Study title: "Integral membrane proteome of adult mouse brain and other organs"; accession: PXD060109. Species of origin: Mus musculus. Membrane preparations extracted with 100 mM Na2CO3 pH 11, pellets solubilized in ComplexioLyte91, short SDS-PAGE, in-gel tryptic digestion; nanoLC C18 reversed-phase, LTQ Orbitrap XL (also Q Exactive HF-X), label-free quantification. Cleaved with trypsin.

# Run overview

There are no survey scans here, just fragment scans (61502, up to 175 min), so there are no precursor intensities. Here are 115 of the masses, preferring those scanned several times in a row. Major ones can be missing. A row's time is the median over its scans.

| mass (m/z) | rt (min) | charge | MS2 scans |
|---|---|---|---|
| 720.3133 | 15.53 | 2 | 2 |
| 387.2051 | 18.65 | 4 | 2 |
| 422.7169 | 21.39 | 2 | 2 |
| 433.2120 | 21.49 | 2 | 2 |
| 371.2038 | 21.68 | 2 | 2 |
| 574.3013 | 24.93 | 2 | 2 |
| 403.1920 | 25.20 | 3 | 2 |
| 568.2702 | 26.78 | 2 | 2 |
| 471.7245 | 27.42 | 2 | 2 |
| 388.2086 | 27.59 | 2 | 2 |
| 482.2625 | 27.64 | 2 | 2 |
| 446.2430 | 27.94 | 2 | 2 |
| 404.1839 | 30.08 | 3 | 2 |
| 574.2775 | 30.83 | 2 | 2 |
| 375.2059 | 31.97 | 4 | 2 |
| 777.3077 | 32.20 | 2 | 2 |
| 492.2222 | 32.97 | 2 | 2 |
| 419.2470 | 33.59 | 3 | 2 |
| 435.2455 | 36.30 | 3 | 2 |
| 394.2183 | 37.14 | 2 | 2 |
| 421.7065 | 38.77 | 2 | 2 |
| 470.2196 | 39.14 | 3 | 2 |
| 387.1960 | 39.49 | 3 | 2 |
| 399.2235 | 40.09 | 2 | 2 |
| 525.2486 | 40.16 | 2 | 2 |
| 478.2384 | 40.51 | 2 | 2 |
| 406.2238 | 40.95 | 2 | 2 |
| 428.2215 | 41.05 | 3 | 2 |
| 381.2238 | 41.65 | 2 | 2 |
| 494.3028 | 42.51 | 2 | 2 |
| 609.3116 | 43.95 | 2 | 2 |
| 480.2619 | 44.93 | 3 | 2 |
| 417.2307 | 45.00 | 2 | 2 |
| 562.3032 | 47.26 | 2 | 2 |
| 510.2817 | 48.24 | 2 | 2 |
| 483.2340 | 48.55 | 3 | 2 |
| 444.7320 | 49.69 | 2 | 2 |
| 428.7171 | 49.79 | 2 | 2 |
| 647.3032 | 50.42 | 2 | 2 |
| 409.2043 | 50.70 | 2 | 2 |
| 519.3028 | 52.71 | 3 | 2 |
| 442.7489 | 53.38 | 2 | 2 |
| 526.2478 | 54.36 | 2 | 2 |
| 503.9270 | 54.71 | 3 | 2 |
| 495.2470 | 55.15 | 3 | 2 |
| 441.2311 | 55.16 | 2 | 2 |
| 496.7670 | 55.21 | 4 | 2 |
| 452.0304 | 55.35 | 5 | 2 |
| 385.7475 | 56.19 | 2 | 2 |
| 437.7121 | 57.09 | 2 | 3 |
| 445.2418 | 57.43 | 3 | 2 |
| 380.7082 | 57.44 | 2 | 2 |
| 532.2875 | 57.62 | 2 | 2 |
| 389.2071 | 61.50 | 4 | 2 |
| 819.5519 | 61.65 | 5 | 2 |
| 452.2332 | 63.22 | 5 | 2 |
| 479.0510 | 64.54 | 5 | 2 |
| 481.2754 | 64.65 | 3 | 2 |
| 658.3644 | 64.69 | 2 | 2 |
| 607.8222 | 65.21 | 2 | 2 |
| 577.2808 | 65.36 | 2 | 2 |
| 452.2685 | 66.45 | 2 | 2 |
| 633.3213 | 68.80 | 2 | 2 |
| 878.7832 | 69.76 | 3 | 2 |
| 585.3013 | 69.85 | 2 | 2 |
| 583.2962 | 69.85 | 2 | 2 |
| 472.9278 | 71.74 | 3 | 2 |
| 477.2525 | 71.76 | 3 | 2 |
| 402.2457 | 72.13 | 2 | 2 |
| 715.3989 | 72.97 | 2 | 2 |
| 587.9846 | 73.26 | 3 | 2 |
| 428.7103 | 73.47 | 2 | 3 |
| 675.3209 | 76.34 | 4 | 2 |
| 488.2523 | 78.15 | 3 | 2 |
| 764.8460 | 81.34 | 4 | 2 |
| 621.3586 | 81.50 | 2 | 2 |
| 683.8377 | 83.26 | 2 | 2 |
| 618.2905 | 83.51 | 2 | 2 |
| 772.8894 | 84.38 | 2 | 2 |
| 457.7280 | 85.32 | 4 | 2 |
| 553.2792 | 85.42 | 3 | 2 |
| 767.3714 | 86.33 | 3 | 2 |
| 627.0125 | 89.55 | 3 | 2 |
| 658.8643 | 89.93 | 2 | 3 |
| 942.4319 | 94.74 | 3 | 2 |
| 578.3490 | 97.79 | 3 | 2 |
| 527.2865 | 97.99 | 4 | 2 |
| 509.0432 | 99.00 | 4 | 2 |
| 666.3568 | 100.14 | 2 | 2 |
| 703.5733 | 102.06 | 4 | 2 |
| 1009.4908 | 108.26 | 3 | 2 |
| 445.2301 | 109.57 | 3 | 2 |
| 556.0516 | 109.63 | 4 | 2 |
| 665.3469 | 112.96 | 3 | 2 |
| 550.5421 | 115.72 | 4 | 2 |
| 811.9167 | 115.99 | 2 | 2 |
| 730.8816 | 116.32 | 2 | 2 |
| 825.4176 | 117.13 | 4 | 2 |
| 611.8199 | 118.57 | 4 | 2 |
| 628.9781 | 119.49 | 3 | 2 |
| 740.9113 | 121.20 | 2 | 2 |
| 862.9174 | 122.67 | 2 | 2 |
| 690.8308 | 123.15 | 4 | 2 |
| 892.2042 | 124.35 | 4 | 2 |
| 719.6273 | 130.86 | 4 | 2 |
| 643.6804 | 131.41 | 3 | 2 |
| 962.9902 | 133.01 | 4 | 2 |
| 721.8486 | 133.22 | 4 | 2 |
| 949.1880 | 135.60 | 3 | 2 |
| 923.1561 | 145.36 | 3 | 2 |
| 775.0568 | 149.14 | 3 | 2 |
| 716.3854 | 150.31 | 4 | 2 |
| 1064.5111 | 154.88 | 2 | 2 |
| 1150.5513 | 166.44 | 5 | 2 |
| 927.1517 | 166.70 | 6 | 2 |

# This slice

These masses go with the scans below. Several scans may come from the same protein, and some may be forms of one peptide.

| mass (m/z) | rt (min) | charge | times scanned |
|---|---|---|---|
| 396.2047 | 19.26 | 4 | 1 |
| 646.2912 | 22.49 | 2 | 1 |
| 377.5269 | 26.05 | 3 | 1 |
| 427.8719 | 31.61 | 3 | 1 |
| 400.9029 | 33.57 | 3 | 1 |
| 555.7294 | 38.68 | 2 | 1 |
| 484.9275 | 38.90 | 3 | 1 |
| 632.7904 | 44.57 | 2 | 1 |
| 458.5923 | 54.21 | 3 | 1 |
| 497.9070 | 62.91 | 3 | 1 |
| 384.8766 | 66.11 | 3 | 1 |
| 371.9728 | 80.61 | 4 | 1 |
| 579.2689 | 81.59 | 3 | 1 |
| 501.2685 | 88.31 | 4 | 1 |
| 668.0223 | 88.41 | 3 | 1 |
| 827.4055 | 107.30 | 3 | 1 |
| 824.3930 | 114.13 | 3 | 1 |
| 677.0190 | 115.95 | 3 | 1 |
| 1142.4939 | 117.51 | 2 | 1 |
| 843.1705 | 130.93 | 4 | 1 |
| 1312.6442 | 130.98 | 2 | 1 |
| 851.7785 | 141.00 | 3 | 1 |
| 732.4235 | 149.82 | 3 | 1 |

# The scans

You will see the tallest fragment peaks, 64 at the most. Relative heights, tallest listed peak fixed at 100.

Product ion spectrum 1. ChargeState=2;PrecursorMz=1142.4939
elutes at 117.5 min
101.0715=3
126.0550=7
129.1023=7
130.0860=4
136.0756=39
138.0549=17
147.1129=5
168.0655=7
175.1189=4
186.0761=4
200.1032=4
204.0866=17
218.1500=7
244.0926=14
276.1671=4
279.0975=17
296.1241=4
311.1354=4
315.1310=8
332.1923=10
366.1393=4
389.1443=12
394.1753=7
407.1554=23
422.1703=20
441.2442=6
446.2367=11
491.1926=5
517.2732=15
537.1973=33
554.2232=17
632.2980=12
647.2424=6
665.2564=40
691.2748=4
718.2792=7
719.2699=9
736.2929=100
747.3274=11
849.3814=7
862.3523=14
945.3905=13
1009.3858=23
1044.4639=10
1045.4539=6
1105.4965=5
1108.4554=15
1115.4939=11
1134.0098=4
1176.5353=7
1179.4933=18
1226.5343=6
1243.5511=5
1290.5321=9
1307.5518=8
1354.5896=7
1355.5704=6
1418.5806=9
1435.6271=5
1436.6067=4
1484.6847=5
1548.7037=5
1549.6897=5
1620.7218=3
Ion assignments: 101.07 = immonium Q, 129.10 = y1-H2O, 130.09 = y1-NH3, 136.08 = immonium Y, 147.11 = y1, 200.10 = int QA, 218.15 = y2, 244.09 = int DQ, 279.10 = int YD, 315.13 = int DQA, 332.19 = y3, 394.18 = a3, 407.16 = int YDQ, 422.17 = b3, 441.24 = int QALQ, 446.24 = y4, 517.27 = y5, 537.20 = b4, 554.22 = int FYDQ, 632.30 = y6, 647.24 = b5-H2O, 665.26 = b5, 718.28 = b6-H2O, 719.27 = b6-NH3, 736.29 = b6, 747.33 = y7, 849.38 = b7, 862.35 = y8, 945.39 = y9-CH4SO, 1009.39 = y9, 1044.46 = y10-CH4SO, 1105.50 = b9, 1108.46 = y10, 1115.49 = y11-CH4SO, 1176.54 = b10, 1179.49 = y11, 1243.55 = y12-CH4SO, 1290.53 = y12-NH3, 1307.55 = y12, 1418.58 = y13-NH3, 1548.70 = y14
Likeliest peptide: (pyro)-QFYDQALQQAVM(ox)DDDANNAK, probability 99%
From: CD81 antigen (Cd81, P35762)

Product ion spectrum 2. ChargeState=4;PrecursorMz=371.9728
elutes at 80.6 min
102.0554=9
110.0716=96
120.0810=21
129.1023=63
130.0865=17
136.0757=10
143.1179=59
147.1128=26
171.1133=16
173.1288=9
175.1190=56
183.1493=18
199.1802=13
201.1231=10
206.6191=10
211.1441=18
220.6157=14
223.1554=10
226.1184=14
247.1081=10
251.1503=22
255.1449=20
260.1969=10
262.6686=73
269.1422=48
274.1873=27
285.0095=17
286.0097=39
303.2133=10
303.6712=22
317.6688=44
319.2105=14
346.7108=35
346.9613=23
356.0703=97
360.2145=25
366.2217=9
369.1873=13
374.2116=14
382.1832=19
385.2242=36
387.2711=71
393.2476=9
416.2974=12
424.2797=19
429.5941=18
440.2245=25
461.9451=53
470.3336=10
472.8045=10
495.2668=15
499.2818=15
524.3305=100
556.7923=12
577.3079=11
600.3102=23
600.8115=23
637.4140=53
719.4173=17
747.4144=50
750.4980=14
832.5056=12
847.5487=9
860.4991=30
Ion assignments: 110.07 = immonium H, 171.11 = a2, 175.12 = y1, 262.67 = y4 2+, 274.19 = y2, 319.21 = y5 2+, 346.71 = y12 4+, 346.96 = y12 4+ M+1, 369.19 = int PDR, 387.27 = y3, 424.28 = y7 2+, 429.59 = y11 3+, 440.22 = int PDRA, 461.95 = y12 3+, 472.80 = y8 2+, 524.33 = y4, 637.41 = y5, 750.50 = y6, 847.55 = y7
Likeliest peptide: TPDRAPPLLHLVR, probability 99%
From: Tyrosine-protein phosphatase non-receptor type 5 (Ptpn5, P54830)

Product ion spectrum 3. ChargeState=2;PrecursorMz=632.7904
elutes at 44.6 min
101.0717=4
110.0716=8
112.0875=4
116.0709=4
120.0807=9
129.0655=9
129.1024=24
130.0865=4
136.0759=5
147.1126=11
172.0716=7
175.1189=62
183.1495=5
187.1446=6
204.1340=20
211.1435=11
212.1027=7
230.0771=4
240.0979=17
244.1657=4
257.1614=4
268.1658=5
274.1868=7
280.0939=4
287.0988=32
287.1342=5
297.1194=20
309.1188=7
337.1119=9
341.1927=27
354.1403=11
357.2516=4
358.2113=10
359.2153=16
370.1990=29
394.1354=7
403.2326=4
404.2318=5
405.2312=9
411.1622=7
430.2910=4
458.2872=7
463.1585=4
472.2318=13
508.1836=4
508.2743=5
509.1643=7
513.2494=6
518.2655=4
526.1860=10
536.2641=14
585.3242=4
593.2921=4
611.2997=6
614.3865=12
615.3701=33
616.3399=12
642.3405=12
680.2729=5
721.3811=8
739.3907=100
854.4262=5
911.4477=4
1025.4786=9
Ion assignments: 101.07 = immonium Q, 110.07 = immonium H, 129.10 = y1-H2O, 130.09 = y1-NH3, 147.11 = y1, 172.07 = int GGG, 204.13 = y2, 212.10 = a2, 230.08 = int GGD, 240.10 = b2, 268.17 = int PGL, 280.09 = b3-NH3, 287.10 = int GGGD, 297.12 = b3, 337.11 = b4-NH3, 341.19 = y3, 354.14 = b4, 370.20 = y7 2+, 394.14 = b5-NH3, 411.16 = b5, 472.23 = y4, 508.18 = b6-H2O, 509.16 = b6-NH3, 513.25 = y11 2+, 526.19 = b6, 536.26 = int PGLMH, 585.32 = y5, 642.34 = y6, 739.39 = y7, 854.43 = y8, 911.45 = y9, 1025.48 = y11
Likeliest peptide: (pyro)-QQGGGDPGLMHGK, probability 99%
From: Retinol dehydrogenase 14 (Rdh14, Q9ERI6)

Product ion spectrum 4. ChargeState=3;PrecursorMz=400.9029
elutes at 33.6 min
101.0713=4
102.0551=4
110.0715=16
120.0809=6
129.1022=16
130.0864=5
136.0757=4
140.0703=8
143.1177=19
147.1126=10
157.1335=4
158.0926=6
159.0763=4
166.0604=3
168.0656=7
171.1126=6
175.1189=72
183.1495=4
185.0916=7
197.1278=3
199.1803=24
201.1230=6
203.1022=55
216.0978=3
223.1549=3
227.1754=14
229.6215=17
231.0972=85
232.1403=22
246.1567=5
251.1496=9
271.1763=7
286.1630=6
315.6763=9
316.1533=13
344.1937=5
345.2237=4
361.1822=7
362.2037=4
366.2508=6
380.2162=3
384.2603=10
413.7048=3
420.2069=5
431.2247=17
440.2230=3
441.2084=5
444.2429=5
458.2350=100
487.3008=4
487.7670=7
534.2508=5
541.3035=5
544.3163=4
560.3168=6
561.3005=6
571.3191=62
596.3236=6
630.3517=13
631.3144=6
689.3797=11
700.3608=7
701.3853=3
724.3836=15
Ion assignments: 101.07 = immonium Q, 110.07 = immonium H, 158.09 = y1-NH3, 175.12 = y1, 199.18 = a2, 227.18 = b2, 246.16 = y2, 345.22 = y3, 431.22 = y7 2+, 487.77 = y8 2+, 596.32 = y5, 724.38 = y6
Likeliest peptide: LLLHQNHVAR, probability 99%
From: Reticulon-4 receptor (Rtn4r, Q99PI8)
Another precursor seems to contribute: TELPEGR [z=2] - 231.10 = b2, 232.14 = y2, 361.18 = y3, 458.24 = y4, 571.32 = y5, 700.36 = y6

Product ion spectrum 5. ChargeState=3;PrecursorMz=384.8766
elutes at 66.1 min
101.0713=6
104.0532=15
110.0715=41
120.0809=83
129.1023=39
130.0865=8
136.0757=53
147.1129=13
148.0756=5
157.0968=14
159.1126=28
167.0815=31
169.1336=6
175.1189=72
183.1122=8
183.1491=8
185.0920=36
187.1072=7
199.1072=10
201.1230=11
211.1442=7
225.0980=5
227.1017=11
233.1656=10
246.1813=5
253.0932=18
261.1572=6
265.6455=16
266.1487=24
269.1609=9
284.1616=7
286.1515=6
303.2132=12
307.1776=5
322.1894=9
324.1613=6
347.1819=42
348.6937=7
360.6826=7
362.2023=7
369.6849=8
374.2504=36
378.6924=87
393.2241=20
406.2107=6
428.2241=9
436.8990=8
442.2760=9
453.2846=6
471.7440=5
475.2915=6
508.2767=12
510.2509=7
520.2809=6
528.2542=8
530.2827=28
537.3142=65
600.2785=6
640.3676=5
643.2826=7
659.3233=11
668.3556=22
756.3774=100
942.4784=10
Ion assignments: 110.07 = immonium H, 120.08 = immonium F, 157.10 = int PS-CO, 159.11 = int SV-CO, 167.08 = int PS-H2O, 175.12 = y1, 183.15 = a2, 185.09 = int PS, 187.11 = int SV, 199.11 = int PE-CO, 211.14 = b2, 227.10 = int PE, 265.65 = y4 2+, 266.15 = int PSV-H2O, 284.16 = int PSV, 322.19 = y2, 347.18 = y9 3+, 369.68 = y6-H2O 2+, 378.69 = y6 2+, 393.22 = y3, 428.22 = y7 2+, 471.74 = y8 2+, 530.28 = y4, 659.32 = y5, 756.38 = y6, 942.48 = y8
Likeliest peptide: IPSVPEHAFR, probability 99%
From: Reticulon-4 receptor (Rtn4r, Q99PI8)

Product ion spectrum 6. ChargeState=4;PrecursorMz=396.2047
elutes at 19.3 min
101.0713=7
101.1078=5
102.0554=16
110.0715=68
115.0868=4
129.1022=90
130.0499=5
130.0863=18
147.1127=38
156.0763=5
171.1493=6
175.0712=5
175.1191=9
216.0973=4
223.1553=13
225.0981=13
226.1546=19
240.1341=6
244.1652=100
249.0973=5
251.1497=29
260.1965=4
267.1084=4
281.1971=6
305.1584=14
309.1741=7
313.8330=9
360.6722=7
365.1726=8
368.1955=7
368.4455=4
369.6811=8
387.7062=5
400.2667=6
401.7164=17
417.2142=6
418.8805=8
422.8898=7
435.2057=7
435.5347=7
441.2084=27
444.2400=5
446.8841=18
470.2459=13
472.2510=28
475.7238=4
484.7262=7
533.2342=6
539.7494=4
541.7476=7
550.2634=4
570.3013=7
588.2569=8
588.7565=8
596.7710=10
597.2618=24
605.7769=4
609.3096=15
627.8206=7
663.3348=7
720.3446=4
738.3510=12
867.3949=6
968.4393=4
Ion assignments: 101.07 = immonium Q, 101.11 = a1, 102.06 = immonium E, 110.07 = immonium H, 129.10 = y1-H2O, 130.09 = y1-NH3, 147.11 = y1, 226.15 = y2-H2O, 240.13 = b2-NH3, 244.17 = y2, 446.88 = b11 3+, 472.25 = b4, 867.39 = b7
Likeliest peptide: KQNTEEHSLRDPK, probability 90%
From: Zinc transporter ZIP12 (Slc39a12, Q5FWH7)

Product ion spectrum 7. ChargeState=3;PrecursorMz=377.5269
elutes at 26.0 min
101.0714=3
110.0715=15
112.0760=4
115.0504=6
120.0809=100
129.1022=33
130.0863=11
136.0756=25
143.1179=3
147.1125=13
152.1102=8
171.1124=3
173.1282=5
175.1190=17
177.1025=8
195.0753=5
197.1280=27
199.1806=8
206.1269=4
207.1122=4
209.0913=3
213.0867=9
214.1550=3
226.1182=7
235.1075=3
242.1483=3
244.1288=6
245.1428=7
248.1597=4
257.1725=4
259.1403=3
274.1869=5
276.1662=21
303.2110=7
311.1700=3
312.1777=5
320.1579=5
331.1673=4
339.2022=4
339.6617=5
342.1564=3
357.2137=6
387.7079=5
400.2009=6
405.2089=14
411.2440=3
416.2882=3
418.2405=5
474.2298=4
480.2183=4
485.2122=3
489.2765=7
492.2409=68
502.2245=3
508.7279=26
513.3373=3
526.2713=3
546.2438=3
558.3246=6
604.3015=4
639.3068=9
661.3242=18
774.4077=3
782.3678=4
Ion assignments: 152.11 = y2 2+, 175.12 = y1, 245.14 = y4 2+, 303.21 = y2, 489.28 = y4, 604.30 = y5
Likeliest peptide: AAGGNRDGEKR, probability 90%
From: Ribosome biogenesis protein NOP53 (Nop53, Q8BK35)
Another precursor seems to contribute: DKIIGDADRK [z=3] - 147.11 = y1, 244.13 = b2, 357.21 = b3, 418.24 = y3, 661.32 = y6, 774.41 = y7

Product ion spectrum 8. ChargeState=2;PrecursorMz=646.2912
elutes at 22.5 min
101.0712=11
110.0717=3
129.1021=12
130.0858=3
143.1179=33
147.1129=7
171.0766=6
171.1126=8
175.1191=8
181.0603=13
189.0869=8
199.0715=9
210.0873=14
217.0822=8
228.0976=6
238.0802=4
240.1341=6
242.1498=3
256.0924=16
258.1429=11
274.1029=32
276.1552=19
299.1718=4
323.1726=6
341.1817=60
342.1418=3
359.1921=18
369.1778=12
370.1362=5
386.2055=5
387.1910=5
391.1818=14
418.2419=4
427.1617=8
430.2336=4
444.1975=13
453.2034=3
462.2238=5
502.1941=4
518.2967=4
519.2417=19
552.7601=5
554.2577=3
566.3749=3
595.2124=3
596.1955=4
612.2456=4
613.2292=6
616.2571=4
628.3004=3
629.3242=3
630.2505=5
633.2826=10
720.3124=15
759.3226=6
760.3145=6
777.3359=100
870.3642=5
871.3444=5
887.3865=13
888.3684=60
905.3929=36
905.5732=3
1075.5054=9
Ion assignments: 101.07 = immonium Q, 129.10 = y1-H2O, 130.09 = y1-NH3, 143.12 = int GI-CO, 147.11 = y1, 171.11 = int GI, 189.09 = a2, 199.07 = b2-H2O, 217.08 = b2, 242.15 = int IQ, 256.09 = b3-H2O, 258.14 = y2-H2O, 274.10 = b3, 276.16 = y2, 299.17 = int GIQ, 359.19 = a4, 369.18 = b4-H2O, 386.21 = int SGIQ, 387.19 = b4, 391.18 = y3, 444.20 = y9-H2O 2+, 453.20 = y9 2+, 462.22 = y4, 519.24 = y5, 554.26 = b6-H2O, 616.26 = y6-NH3, 633.28 = y6, 720.31 = y7, 759.32 = y8-H2O, 760.31 = y8-NH3, 777.34 = y8, 887.39 = y9-H2O, 888.37 = y9-NH3, 905.39 = y9, 1075.51 = y11
Likeliest peptide: ESGIQGSNGADEK, probability 99%
From: Zinc transporter ZIP12 (Slc39a12, Q5FWH7)

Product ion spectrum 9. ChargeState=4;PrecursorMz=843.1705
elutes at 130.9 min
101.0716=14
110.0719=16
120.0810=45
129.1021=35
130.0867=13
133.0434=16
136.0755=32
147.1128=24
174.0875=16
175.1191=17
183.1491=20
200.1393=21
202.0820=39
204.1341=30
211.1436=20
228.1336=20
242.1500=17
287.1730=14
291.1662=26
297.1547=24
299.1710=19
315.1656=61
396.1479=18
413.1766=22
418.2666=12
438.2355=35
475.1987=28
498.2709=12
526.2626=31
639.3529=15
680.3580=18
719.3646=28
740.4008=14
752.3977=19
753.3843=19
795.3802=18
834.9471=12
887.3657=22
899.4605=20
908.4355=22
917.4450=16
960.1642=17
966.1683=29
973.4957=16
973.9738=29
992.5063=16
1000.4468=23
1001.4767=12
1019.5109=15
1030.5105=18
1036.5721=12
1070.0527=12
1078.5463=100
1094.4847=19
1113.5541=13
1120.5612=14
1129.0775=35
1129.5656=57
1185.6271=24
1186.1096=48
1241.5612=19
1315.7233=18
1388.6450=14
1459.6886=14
Ion assignments: 101.07 = immonium Q, 110.07 = immonium H, 120.08 = immonium F, 129.10 = y1-H2O, 130.09 = y1-NH3, 133.04 = immonium C(cam), 147.11 = y1, 174.09 = a2, 183.15 = int PL-CO, 200.14 = int NI-CO, 202.08 = b2, 204.13 = y2, 211.14 = int PL, 228.13 = int NI, 242.15 = int LQ, 287.17 = a3, 291.17 = y3, 297.15 = b3-H2O, 315.17 = b3, 413.18 = int PSGGN, 438.24 = y4, 475.20 = b4, 526.26 = y13 3+, 680.36 = y6, 719.36 = y18 3+, 795.38 = y7, 887.37 = b9, 908.44 = y15-NH3 2+, 1000.45 = b10, 1036.57 = y9, 1078.55 = y18 2+, 1113.55 = b11, 1120.56 = y19-NH3 2+, 1129.08 = y19 2+, 1185.63 = y20 2+
Likeliest peptide: NSLC(cam)PSGGNILTPLLQQDC(cam)HQKIDELFSGK, probability 99%
From: CD81 antigen (Cd81, P35762)

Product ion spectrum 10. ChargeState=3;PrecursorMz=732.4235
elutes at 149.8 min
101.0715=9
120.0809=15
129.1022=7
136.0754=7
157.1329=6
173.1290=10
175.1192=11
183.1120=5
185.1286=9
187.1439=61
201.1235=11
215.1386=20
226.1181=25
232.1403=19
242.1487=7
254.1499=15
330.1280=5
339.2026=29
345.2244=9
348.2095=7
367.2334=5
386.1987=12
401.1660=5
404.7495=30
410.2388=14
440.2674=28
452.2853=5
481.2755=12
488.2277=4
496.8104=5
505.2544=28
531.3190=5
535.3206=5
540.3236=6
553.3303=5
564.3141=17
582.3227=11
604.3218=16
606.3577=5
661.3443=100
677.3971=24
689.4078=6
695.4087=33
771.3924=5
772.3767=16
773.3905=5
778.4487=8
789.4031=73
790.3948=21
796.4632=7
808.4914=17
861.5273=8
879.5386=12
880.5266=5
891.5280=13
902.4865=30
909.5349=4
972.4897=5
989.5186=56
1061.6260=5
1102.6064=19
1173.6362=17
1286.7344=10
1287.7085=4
Ion assignments: 101.07 = immonium Q, 157.13 = int LA-CO, 173.13 = int LS-CO, 175.12 = y1, 183.11 = int LS-H2O, 185.13 = int LA, 187.14 = a2, 201.12 = int LS, 215.14 = b2, 226.12 = int PQ, 232.14 = y2, 242.15 = int QL, 339.20 = int LPQ, 345.22 = y3, 410.24 = int PQLA, 452.29 = int LPQL, 481.28 = int PQLAA, 488.23 = y4-NH3, 505.25 = y4, 535.32 = b5-H2O, 553.33 = b5, 582.32 = int PQLAAT, 604.32 = y5, 606.36 = b6-H2O, 661.34 = y6, 677.40 = b7-H2O, 695.41 = b7, 772.38 = y7-NH3, 778.45 = b8-H2O, 789.40 = y7, 796.46 = b8, 891.53 = b9-H2O, 902.49 = y8, 909.53 = b9, 972.49 = y9-NH3, 989.52 = y9, 1102.61 = y10, 1173.64 = y11, 1286.73 = y12
Likeliest peptide: TLPQLAATIIALSLQGVC(cam)LGR, probability 99%
From: Zinc transporter ZIP12 (Slc39a12, Q5FWH7)

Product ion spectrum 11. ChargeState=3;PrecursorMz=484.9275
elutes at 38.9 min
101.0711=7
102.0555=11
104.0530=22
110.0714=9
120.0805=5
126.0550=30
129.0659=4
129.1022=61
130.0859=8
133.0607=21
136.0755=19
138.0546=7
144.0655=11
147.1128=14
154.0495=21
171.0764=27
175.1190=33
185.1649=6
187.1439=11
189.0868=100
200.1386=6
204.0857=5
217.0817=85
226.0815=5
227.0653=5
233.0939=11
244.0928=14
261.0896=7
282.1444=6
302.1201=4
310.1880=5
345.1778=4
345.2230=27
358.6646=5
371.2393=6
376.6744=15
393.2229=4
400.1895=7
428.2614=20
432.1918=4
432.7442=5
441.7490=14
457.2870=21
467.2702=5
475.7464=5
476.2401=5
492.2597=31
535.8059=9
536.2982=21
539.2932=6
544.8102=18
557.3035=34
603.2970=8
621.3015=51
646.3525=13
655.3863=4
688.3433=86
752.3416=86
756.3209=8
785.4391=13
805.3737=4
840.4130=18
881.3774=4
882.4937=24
Ion assignments: 101.07 = immonium Q, 102.06 = immonium E, 129.10 = y1-H2O, 130.09 = y1-NH3, 147.11 = y1, 226.08 = b2-H2O, 227.07 = b2-NH3, 244.09 = b2, 393.22 = y7 2+, 432.74 = y8-H2O 2+, 441.75 = y8 2+, 785.44 = y7, 882.49 = y8
Likeliest peptide: DQQAKPPPTTLEK, probability 90%
From: Zinc transporter ZIP12 (Slc39a12, Q5FWH7)

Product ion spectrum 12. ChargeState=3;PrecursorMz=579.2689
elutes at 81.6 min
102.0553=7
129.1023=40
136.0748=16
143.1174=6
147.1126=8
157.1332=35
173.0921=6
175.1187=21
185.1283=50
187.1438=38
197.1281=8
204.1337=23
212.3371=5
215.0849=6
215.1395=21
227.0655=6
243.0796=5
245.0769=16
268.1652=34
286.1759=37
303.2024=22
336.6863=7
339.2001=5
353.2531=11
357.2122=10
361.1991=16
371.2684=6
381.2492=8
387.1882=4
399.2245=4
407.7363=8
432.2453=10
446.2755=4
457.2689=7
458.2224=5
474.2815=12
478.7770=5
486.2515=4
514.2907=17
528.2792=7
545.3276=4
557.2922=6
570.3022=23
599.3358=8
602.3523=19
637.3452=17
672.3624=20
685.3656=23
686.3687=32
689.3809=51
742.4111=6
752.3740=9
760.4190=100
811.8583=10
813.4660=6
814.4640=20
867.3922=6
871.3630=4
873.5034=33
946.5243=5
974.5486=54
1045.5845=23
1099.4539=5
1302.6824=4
Ion assignments: none made
Likeliest peptide: not identified
A peptide near this m/z would explain some peaks: IATLASGLEVGK [z=2] - 147.11 = y1, 185.13 = b2, 204.13 = y2, 286.18 = b3, 303.20 = y3, 432.25 = y4, 545.33 = y5, 602.35 = y6, 689.38 = y7, 760.42 = y8, 873.50 = y9, 974.55 = y10, 1045.58 = y11

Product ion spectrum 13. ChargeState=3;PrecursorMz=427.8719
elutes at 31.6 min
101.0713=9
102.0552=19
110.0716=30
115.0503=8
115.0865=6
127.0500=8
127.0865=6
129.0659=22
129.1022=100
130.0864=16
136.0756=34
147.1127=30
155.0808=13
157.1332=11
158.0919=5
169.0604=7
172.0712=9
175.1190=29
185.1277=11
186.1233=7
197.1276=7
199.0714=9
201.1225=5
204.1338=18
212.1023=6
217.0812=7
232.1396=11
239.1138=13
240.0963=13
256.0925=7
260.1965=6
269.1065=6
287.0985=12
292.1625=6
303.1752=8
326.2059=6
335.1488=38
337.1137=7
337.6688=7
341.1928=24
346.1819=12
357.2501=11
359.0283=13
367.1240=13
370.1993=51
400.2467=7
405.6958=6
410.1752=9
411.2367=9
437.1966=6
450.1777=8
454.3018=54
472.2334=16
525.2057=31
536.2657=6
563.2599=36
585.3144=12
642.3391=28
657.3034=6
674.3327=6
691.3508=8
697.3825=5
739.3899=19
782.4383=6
Against scan 3, this peptide measures about 17.03 Da heavier. Shared peaks include scan 3's y1, y2, y3, y4, y5, y6, y7 and y7 2+.
Ion assignments: 101.07 = a1, 110.07 = immonium H, 129.10 = y1-H2O, 130.09 = y1-NH3, 147.11 = y1, 172.07 = int GGG, 186.12 = y2-H2O, 204.13 = y2, 239.11 = b2-H2O, 240.10 = b2-NH3, 287.10 = int GGGD, 341.19 = y3, 370.20 = y7 2+, 410.18 = b5-H2O, 472.23 = y4, 525.21 = b6-H2O, 536.27 = int PGLMH, 585.31 = y5, 642.34 = y6, 739.39 = y7
Likeliest peptide: QQGGGDPGLMHGK, probability 99%
From: Retinol dehydrogenase 14 (Rdh14, Q9ERI6)

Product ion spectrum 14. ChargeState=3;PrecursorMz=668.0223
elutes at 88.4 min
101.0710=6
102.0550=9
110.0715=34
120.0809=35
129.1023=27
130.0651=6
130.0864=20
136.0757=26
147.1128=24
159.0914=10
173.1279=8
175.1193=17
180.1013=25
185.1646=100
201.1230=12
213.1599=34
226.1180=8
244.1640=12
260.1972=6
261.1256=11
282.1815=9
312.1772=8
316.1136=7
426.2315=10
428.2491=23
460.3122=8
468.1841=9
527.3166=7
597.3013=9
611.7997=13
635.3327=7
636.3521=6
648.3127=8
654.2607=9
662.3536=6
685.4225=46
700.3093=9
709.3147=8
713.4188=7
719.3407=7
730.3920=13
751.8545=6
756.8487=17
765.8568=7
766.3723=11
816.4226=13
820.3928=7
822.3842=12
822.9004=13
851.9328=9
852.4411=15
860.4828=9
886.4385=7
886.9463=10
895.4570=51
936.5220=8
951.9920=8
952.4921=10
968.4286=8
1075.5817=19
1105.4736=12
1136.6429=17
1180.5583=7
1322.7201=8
Ion assignments: 101.07 = immonium Q, 110.07 = immonium H, 129.10 = y1-H2O, 130.09 = y1-NH3, 147.11 = y1, 159.09 = immonium W, 173.13 = int LS-CO, 185.16 = a2, 201.12 = int LS, 213.16 = b2, 226.12 = int PQ, 260.20 = y2, 282.18 = b3-H2O, 426.23 = int PQSL, 428.25 = b5, 460.31 = y4, 597.30 = y16 3+, 662.35 = parent-NH3 3+, 685.42 = y6, 730.39 = y12 2+, 816.42 = y14 2+, 851.93 = y15 2+, 852.44 = y15 2+ M+1, 886.44 = y16-H2O 2+, 886.95 = y16-NH3 2+, 895.46 = y16 2+, 936.52 = y8, 951.99 = y17 2+, 952.49 = y17 2+ M+1, 1136.64 = y10, 1180.56 = b11, 1322.72 = y11
Likeliest peptide: VLSAGDHWSLNHPQSLIK, probability 99%
From: Zinc transporter ZIP12 (Slc39a12, Q5FWH7)

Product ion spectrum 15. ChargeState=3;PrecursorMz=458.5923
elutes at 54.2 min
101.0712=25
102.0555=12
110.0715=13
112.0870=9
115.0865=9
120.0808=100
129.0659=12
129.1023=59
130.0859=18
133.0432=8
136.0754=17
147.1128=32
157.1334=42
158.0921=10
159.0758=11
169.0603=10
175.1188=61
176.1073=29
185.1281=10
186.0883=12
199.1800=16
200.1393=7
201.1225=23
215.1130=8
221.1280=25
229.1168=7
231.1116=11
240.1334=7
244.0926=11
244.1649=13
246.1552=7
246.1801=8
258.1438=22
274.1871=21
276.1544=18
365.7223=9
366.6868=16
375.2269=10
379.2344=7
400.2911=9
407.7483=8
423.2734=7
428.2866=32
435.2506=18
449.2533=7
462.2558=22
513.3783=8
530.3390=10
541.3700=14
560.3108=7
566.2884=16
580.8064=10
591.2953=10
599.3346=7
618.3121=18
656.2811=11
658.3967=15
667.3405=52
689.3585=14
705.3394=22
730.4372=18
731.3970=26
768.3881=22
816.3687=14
Ion assignments: 101.07 = immonium Q, 102.06 = immonium E, 129.10 = y1-H2O, 130.09 = y1-NH3, 147.11 = y1, 258.14 = y2-H2O, 276.15 = y2, 375.23 = y3, 400.29 = a4, 428.29 = b4, 462.26 = y4, 513.38 = a5, 541.37 = b5, 591.30 = y5, 705.34 = y6, 816.37 = y7-NH3
Likeliest peptide: KVSLLQNESVEK, probability 99%
From: TNF receptor-associated factor 3 (Traf3, Q60803)

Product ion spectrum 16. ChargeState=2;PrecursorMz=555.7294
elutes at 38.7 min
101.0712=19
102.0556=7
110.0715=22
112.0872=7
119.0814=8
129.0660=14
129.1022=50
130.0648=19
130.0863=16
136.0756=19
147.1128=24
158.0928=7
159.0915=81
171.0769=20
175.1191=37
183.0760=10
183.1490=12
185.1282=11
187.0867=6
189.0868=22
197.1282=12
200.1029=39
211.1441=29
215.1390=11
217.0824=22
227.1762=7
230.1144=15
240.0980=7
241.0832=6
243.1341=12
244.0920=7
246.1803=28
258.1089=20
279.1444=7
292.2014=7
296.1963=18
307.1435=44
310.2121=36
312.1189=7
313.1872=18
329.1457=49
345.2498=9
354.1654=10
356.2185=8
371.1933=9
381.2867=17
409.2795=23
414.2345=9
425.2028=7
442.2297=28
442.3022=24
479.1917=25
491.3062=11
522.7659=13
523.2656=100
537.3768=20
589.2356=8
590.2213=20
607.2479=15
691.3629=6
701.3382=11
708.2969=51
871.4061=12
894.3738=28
Ion assignments: 101.07 = immonium Q, 129.10 = y1-H2O, 130.09 = y1-NH3, 147.11 = y1, 159.09 = immonium W, 189.09 = a2, 217.08 = b2, 240.10 = y4 2+, 307.14 = y2, 479.19 = y4, 589.24 = y5-H2O, 590.22 = y5-NH3, 607.25 = y5, 708.30 = y6, 894.37 = y7
Likeliest peptide: TDWTQGDC(cam)K, probability 99%
From: Zinc transporter ZIP12 (Slc39a12, Q5FWH7)

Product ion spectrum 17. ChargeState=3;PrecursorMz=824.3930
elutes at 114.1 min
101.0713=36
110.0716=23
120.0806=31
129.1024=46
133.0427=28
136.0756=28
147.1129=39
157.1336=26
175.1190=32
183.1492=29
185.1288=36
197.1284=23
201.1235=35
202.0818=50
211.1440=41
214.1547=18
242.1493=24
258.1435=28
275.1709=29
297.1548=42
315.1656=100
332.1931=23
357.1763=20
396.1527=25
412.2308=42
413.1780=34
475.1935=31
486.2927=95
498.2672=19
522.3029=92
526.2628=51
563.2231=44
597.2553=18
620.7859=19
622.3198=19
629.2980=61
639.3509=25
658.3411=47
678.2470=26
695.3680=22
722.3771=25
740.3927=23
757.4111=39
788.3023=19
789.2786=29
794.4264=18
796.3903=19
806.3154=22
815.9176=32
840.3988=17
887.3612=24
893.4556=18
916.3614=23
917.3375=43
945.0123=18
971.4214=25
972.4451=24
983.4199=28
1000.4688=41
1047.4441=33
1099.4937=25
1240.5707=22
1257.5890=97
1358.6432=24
Relative to scan 9, the neutral mass is about 898.50 Da lighter. Shared peaks include that scan's b2, b3, b4, b9, b10 and y1. Moved by the same mass, divided by the ion's charge: that scan's y18 2+ to 629.30 (y10 2+ here).
Ion assignments: 101.07 = immonium Q, 110.07 = immonium H, 129.10 = y1-H2O, 133.04 = immonium C(cam), 147.11 = y1, 183.15 = int PL-CO, 201.12 = int SL, 202.08 = b2, 211.14 = int PL, 214.15 = int LQ-CO, 242.15 = int LQ, 258.14 = y2-NH3, 275.17 = y2, 297.15 = b3-H2O, 315.17 = b3, 412.23 = y3, 413.18 = int PSGGN, 475.19 = b4, 526.26 = int PSGGNI, 563.22 = y4, 620.79 = y10-NH3 2+, 629.30 = y10 2+, 678.25 = y5, 695.37 = int PLLQQD, 788.30 = y6-H2O, 789.28 = y6-NH3, 806.32 = y6, 887.36 = b9, 916.36 = y7-H2O, 917.34 = y7-NH3, 983.42 = b10-NH3, 1000.47 = b10, 1047.44 = y8, 1240.57 = y10-NH3, 1257.59 = y10, 1358.64 = y11
Likeliest peptide: NSLC(cam)PSGGNILTPLLQQDC(triox)HQK, probability 90%
From: CD81 antigen (Cd81, P35762)

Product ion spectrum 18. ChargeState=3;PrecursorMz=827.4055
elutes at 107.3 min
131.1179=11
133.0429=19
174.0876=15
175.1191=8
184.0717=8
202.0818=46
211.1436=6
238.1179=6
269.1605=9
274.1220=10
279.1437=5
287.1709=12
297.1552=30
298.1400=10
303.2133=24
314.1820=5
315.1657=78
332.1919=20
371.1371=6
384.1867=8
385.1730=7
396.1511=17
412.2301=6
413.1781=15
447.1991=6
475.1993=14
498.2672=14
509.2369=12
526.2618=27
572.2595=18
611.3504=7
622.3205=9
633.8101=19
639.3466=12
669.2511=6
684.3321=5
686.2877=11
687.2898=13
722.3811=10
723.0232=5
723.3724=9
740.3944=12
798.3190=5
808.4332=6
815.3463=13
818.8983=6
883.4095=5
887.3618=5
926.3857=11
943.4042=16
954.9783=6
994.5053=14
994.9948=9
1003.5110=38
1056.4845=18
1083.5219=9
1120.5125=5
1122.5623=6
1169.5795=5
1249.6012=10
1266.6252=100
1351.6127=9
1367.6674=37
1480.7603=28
Compared with scan 17, the neutral mass is about 9.04 Da heavier. The peaks in common include scan 17's b2, b3, b4, b9 and y3. Shifted by that mass, divided by the ion's charge: that scan's y5 to 687.29, y6 to 815.35, y8 to 1056.48, y10 to 1266.63, y10 2+ to 633.81.
Ion assignments: 133.04 = immonium C(cam), 174.09 = a2, 184.07 = b2-H2O, 202.08 = b2, 211.14 = int PL, 274.12 = int LC(cam), 287.17 = a3, 297.16 = b3-H2O, 298.14 = b3-NH3, 315.17 = b3, 412.23 = y3, 413.18 = int PSGGN, 447.20 = a4, 475.20 = b4, 526.26 = int PSGGNI, 572.26 = b5, 633.81 = y10 2+, 684.33 = y11 2+, 687.29 = y5, 798.32 = y6-NH3, 815.35 = y6, 887.36 = b9, 926.39 = y7-NH3, 943.40 = y7, 954.98 = y17 2+, 994.51 = y18-H2O 2+, 994.99 = y18-NH3 2+, 1003.51 = y18 2+, 1056.48 = y8, 1083.52 = y19 2+, 1169.58 = y9, 1249.60 = y10-NH3, 1266.63 = y10, 1367.67 = y11, 1480.76 = y12
Likeliest peptide: NSLC(cam)PSGGNILTPLLQQDC(cam)HQK, probability 99%
From: CD81 antigen (Cd81, P35762)

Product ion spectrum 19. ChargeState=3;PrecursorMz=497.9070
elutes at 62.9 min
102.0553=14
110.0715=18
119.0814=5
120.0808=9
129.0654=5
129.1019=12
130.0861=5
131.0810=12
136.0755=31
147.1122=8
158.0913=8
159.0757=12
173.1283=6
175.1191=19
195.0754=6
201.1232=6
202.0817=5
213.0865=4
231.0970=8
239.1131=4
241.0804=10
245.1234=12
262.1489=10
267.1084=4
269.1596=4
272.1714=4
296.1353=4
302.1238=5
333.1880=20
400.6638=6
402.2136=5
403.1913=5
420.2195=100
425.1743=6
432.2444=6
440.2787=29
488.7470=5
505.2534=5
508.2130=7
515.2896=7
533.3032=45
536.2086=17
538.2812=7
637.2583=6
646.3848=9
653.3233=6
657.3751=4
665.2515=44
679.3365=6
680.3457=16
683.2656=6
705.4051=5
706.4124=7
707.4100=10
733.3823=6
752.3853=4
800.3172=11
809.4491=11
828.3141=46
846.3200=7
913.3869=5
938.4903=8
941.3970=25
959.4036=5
Ion assignments: 102.06 = a1, 110.07 = immonium H, 131.08 = int SA-CO, 136.08 = immonium Y, 158.09 = y1-NH3, 159.08 = int SA, 173.13 = int LS-CO, 175.12 = y1, 201.12 = int LS, 231.10 = a2, 239.11 = int HE-CO, 241.08 = b2-H2O, 245.12 = y2-NH3, 262.15 = y2, 267.11 = int HE, 296.14 = int SAH, 333.19 = y3, 402.21 = y4-H2O, 403.19 = y4-NH3, 420.22 = y4, 425.17 = int ESAH, 515.29 = y5-H2O, 533.30 = y5, 536.21 = b5-H2O, 538.28 = y9 2+, 646.38 = y6, 665.25 = b6-H2O, 683.27 = b6, 809.45 = y7, 828.31 = b7-H2O, 846.32 = b7, 938.49 = y8, 941.40 = b8-H2O, 959.40 = b8
Likeliest peptide: EESAHEYLLSASR, probability 99%
From: Tyrosine-protein phosphatase non-receptor type 5 (Ptpn5, P54830)

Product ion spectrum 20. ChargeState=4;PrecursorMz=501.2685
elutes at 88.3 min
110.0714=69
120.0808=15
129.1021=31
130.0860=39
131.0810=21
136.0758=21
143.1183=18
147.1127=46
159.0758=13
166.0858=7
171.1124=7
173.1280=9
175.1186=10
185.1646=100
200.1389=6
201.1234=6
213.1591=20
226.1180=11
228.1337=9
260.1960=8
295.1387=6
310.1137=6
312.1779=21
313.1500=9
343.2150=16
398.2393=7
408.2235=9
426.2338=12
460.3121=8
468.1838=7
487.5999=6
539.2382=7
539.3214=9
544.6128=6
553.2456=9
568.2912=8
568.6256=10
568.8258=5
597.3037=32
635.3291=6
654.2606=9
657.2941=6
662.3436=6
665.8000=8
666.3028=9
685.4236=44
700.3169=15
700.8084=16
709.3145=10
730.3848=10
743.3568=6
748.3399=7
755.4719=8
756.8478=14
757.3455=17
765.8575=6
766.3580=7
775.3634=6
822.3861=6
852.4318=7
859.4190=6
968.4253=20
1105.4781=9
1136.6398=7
Same neutral mass as scan 14, in a different charge state and at about the same time. Shared peaks include that scan's b2, y1, y2, y4, y6, y10 and y16 3+.
Ion assignments: 110.07 = immonium H, 129.10 = y1-H2O, 130.09 = y1-NH3, 131.08 = int SA-CO, 147.11 = y1, 159.08 = int SA, 173.13 = int LS-CO, 185.16 = a2, 200.14 = int LN-CO, 201.12 = int LS, 213.16 = b2, 226.12 = int PQ, 228.13 = int LN, 260.20 = y2, 295.14 = int PQS-H2O, 310.11 = int GDH, 313.15 = int PQS, 343.22 = y6 2+, 426.23 = int PQSL, 460.31 = y4, 539.32 = int PQSLI, 544.61 = y14 3+, 568.29 = y15 3+, 568.63 = y15 3+ M+1, 568.83 = y10 2+, 597.30 = y16 3+, 685.42 = y6, 1136.64 = y10
Likeliest peptide: VLSAGDHWSLNHPQSLIK, probability 99%
From: Zinc transporter ZIP12 (Slc39a12, Q5FWH7)

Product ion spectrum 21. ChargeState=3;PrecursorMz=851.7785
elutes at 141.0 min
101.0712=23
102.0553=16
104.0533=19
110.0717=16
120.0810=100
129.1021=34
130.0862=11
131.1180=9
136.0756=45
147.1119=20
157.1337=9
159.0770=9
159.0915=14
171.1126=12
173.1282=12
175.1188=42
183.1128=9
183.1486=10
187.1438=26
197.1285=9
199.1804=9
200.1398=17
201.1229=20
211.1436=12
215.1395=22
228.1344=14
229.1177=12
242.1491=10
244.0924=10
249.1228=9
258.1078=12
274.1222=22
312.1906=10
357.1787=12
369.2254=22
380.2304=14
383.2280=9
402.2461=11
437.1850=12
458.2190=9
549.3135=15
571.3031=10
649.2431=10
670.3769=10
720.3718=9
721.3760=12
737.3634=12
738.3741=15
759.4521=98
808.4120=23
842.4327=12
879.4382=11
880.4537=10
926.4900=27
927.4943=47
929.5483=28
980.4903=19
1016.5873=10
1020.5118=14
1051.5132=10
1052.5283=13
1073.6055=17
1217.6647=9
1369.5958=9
Ion assignments: 101.07 = immonium Q, 120.08 = immonium F, 136.08 = immonium Y, 171.11 = int GL, 173.13 = int LS-CO, 175.12 = y1, 183.11 = int LS-H2O, 183.15 = int LP-CO, 187.14 = a2, 197.13 = b2-H2O, 200.14 = int VQ-CO, 201.12 = int LS, 211.14 = int LP, 215.14 = b2, 228.13 = int VQ, 229.12 = int DL, 242.15 = int LQ, 244.09 = int QD, 357.18 = int LQD, 380.23 = y6 2+, 402.25 = y3, 458.22 = b4, 549.31 = y4, 571.30 = b5, 670.38 = b6, 738.37 = y15-NH3 2+, 759.45 = y6, 929.55 = y8, 1016.59 = y9, 1073.61 = y10, 1217.66 = y12
Likeliest peptide: TLQDLVYDLSTSGSGSGLPLFVQR, probability 99%
From: Activin receptor type-1B (Acvr1b, Q61271)

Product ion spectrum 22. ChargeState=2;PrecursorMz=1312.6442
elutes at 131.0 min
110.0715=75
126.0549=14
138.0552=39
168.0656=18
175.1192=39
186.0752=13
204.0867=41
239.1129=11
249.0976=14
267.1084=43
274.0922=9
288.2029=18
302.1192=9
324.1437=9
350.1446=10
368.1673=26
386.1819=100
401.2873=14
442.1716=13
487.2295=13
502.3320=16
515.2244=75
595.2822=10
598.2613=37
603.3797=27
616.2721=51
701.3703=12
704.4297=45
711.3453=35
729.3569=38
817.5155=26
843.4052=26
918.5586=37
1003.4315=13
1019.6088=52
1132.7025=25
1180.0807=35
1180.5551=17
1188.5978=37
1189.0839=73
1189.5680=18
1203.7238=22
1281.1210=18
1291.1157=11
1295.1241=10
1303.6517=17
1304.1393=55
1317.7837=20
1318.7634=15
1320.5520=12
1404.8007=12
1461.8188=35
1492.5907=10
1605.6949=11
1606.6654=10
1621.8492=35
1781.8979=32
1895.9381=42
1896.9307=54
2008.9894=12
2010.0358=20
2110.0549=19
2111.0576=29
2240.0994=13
Ion assignments: 110.07 = immonium H, 175.12 = y1, 239.11 = int HE-CO, 249.10 = int HE-H2O, 267.11 = int HE, 288.20 = y2, 368.17 = b3-H2O, 386.18 = b3, 401.29 = y3, 487.23 = a4, 502.33 = y4, 515.22 = b4, 598.26 = b5-H2O, 603.38 = y5, 616.27 = b5, 704.43 = y6, 711.35 = b6-H2O, 729.36 = b6, 817.52 = y7, 843.41 = b7, 918.56 = y8, 1003.43 = b8, 1019.61 = y9, 1132.70 = y10, 1180.08 = y21-NH3 2+, 1188.60 = y21 2+, 1203.72 = y11, 1303.65 = parent-H2O 2+, 1304.14 = parent-NH3 2+, 1317.78 = y12, 1404.80 = y13, 1461.82 = y14, 1492.59 = b13, 1605.69 = b14, 1621.85 = y15, 1781.90 = y16, 1895.94 = y17, 1896.93 = y17 M+1, 2008.99 = y18, 2110.05 = y19, 2111.06 = y19 M+1
Likeliest peptide: TFHETLNC(cam)C(cam)GSNALTTLTTTILR, probability 99%
From: CD81 antigen (Cd81, P35762)

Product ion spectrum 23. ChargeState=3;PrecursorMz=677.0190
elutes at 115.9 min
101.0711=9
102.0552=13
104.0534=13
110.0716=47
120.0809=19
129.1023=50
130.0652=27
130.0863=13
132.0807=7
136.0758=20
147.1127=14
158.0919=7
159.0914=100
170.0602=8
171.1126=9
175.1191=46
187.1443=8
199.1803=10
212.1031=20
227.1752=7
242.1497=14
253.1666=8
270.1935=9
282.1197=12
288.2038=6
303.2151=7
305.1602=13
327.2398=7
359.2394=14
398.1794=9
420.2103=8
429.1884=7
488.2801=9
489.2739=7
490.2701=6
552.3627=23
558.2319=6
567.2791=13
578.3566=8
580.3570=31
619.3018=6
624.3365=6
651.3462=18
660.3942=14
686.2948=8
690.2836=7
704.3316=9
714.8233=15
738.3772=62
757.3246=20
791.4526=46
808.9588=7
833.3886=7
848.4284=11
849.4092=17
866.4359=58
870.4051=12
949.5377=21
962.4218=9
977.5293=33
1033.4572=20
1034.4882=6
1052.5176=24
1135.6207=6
Ion assignments: 101.07 = immonium Q, 102.06 = immonium E, 136.08 = immonium Y, 158.09 = y1-NH3, 159.09 = immonium W, 175.12 = y1, 212.10 = int PN, 253.17 = b2-NH3, 270.19 = b2, 288.20 = y2, 359.24 = y3, 398.18 = int PNW, 488.28 = y4, 489.27 = b8 2+, 552.36 = a5, 580.36 = b5, 651.35 = y5, 738.38 = y6, 791.45 = b7, 848.43 = y7-H2O, 849.41 = y7-NH3, 866.44 = y7, 949.54 = a8, 977.53 = b8, 1052.52 = y8
Likeliest peptide: LRPNVPNWWQSYEALR, probability 99%
From: Activin receptor type-1B (Acvr1b, Q61271)
Another precursor seems to contribute: SGHFEQAIKEGEDMIAEEHFGSEK [z=4] - 147.11 = y1, 282.12 = b3, 420.21 = y4, 429.19 = b4, 558.23 = b5, 567.28 = y5, 704.33 = y6, 757.32 = b7, 870.41 = b8, 962.42 = y8, 1033.46 = y9

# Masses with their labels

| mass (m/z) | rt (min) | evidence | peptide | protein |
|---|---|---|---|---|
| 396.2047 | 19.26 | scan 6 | KQNTEEHSLRDPK | Slc39a12 |
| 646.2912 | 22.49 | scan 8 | ESGIQGSNGADEK | Slc39a12 |
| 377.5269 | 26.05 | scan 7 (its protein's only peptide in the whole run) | AAGGNRDGEKR | Nop53 (rests on one peptide) |
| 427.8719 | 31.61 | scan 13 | QQGGGDPGLMHGK | Rdh14 |
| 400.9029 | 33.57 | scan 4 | LLLHQNHVAR | Rtn4r |
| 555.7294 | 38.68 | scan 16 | TDWTQGDC(cam)K | Slc39a12 |
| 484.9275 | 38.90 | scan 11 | DQQAKPPPTTLEK | Slc39a12 |
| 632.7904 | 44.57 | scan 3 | (pyro)-QQGGGDPGLMHGK | Rdh14 |
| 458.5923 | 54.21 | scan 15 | KVSLLQNESVEK | Traf3 |
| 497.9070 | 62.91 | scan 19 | EESAHEYLLSASR | Ptpn5 |
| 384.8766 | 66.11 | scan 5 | IPSVPEHAFR | Rtn4r |
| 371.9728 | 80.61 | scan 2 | TPDRAPPLLHLVR | Ptpn5 |
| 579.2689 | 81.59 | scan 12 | no label | - |
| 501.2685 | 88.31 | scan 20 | VLSAGDHWSLNHPQSLIK | Slc39a12 |
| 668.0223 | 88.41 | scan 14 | VLSAGDHWSLNHPQSLIK | Slc39a12 |
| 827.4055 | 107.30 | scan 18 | NSLC(cam)PSGGNILTPLLQQDC(cam)HQK | Cd81 |
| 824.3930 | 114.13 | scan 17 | NSLC(cam)PSGGNILTPLLQQDC(triox)HQK | Cd81 |
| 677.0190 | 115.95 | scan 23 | LRPNVPNWWQSYEALR | Acvr1b |
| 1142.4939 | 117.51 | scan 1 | (pyro)-QFYDQALQQAVM(ox)DDDANNAK | Cd81 |
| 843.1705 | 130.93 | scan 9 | NSLC(cam)PSGGNILTPLLQQDC(cam)HQKIDELFSGK | Cd81 |
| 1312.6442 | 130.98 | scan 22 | TFHETLNC(cam)C(cam)GSNALTTLTTTILR | Cd81 |
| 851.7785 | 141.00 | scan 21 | TLQDLVYDLSTSGSGSGLPLFVQR | Acvr1b |
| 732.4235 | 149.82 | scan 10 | TLPQLAATIIALSLQGVC(cam)LGR | Slc39a12 |

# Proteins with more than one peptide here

- Scans 1, 9, 17, 18 and 22: 4 peptides of CD81 antigen (Cd81, P35762). These scans cover residues 125-144 and 149-201 of its 236 residues.
- Scans 2 and 19: 2 peptides of Tyrosine-protein phosphatase non-receptor type 5 (Ptpn5, P54830). These scans cover residues 247-259 and 440-452 of its 541 residues.
- Scans 4 and 5: 2 peptides of Reticulon-4 receptor (Rtn4r, Q99PI8). These scans cover residues 190-199 and 207-216 of its 473 residues.
- Scans 6, 8, 10, 11, 14, 16 and 20: 6 peptides of Zinc transporter ZIP12 (Slc39a12, Q5FWH7). These scans cover residues 48-65, 77-85, 190-223, 277-289 and 354-366 of its 689 residues.
- Scans 21 and 23: 2 peptides of Activin receptor type-1B (Acvr1b, Q61271). These scans cover residues 178-201 and 452-467 of its 505 residues.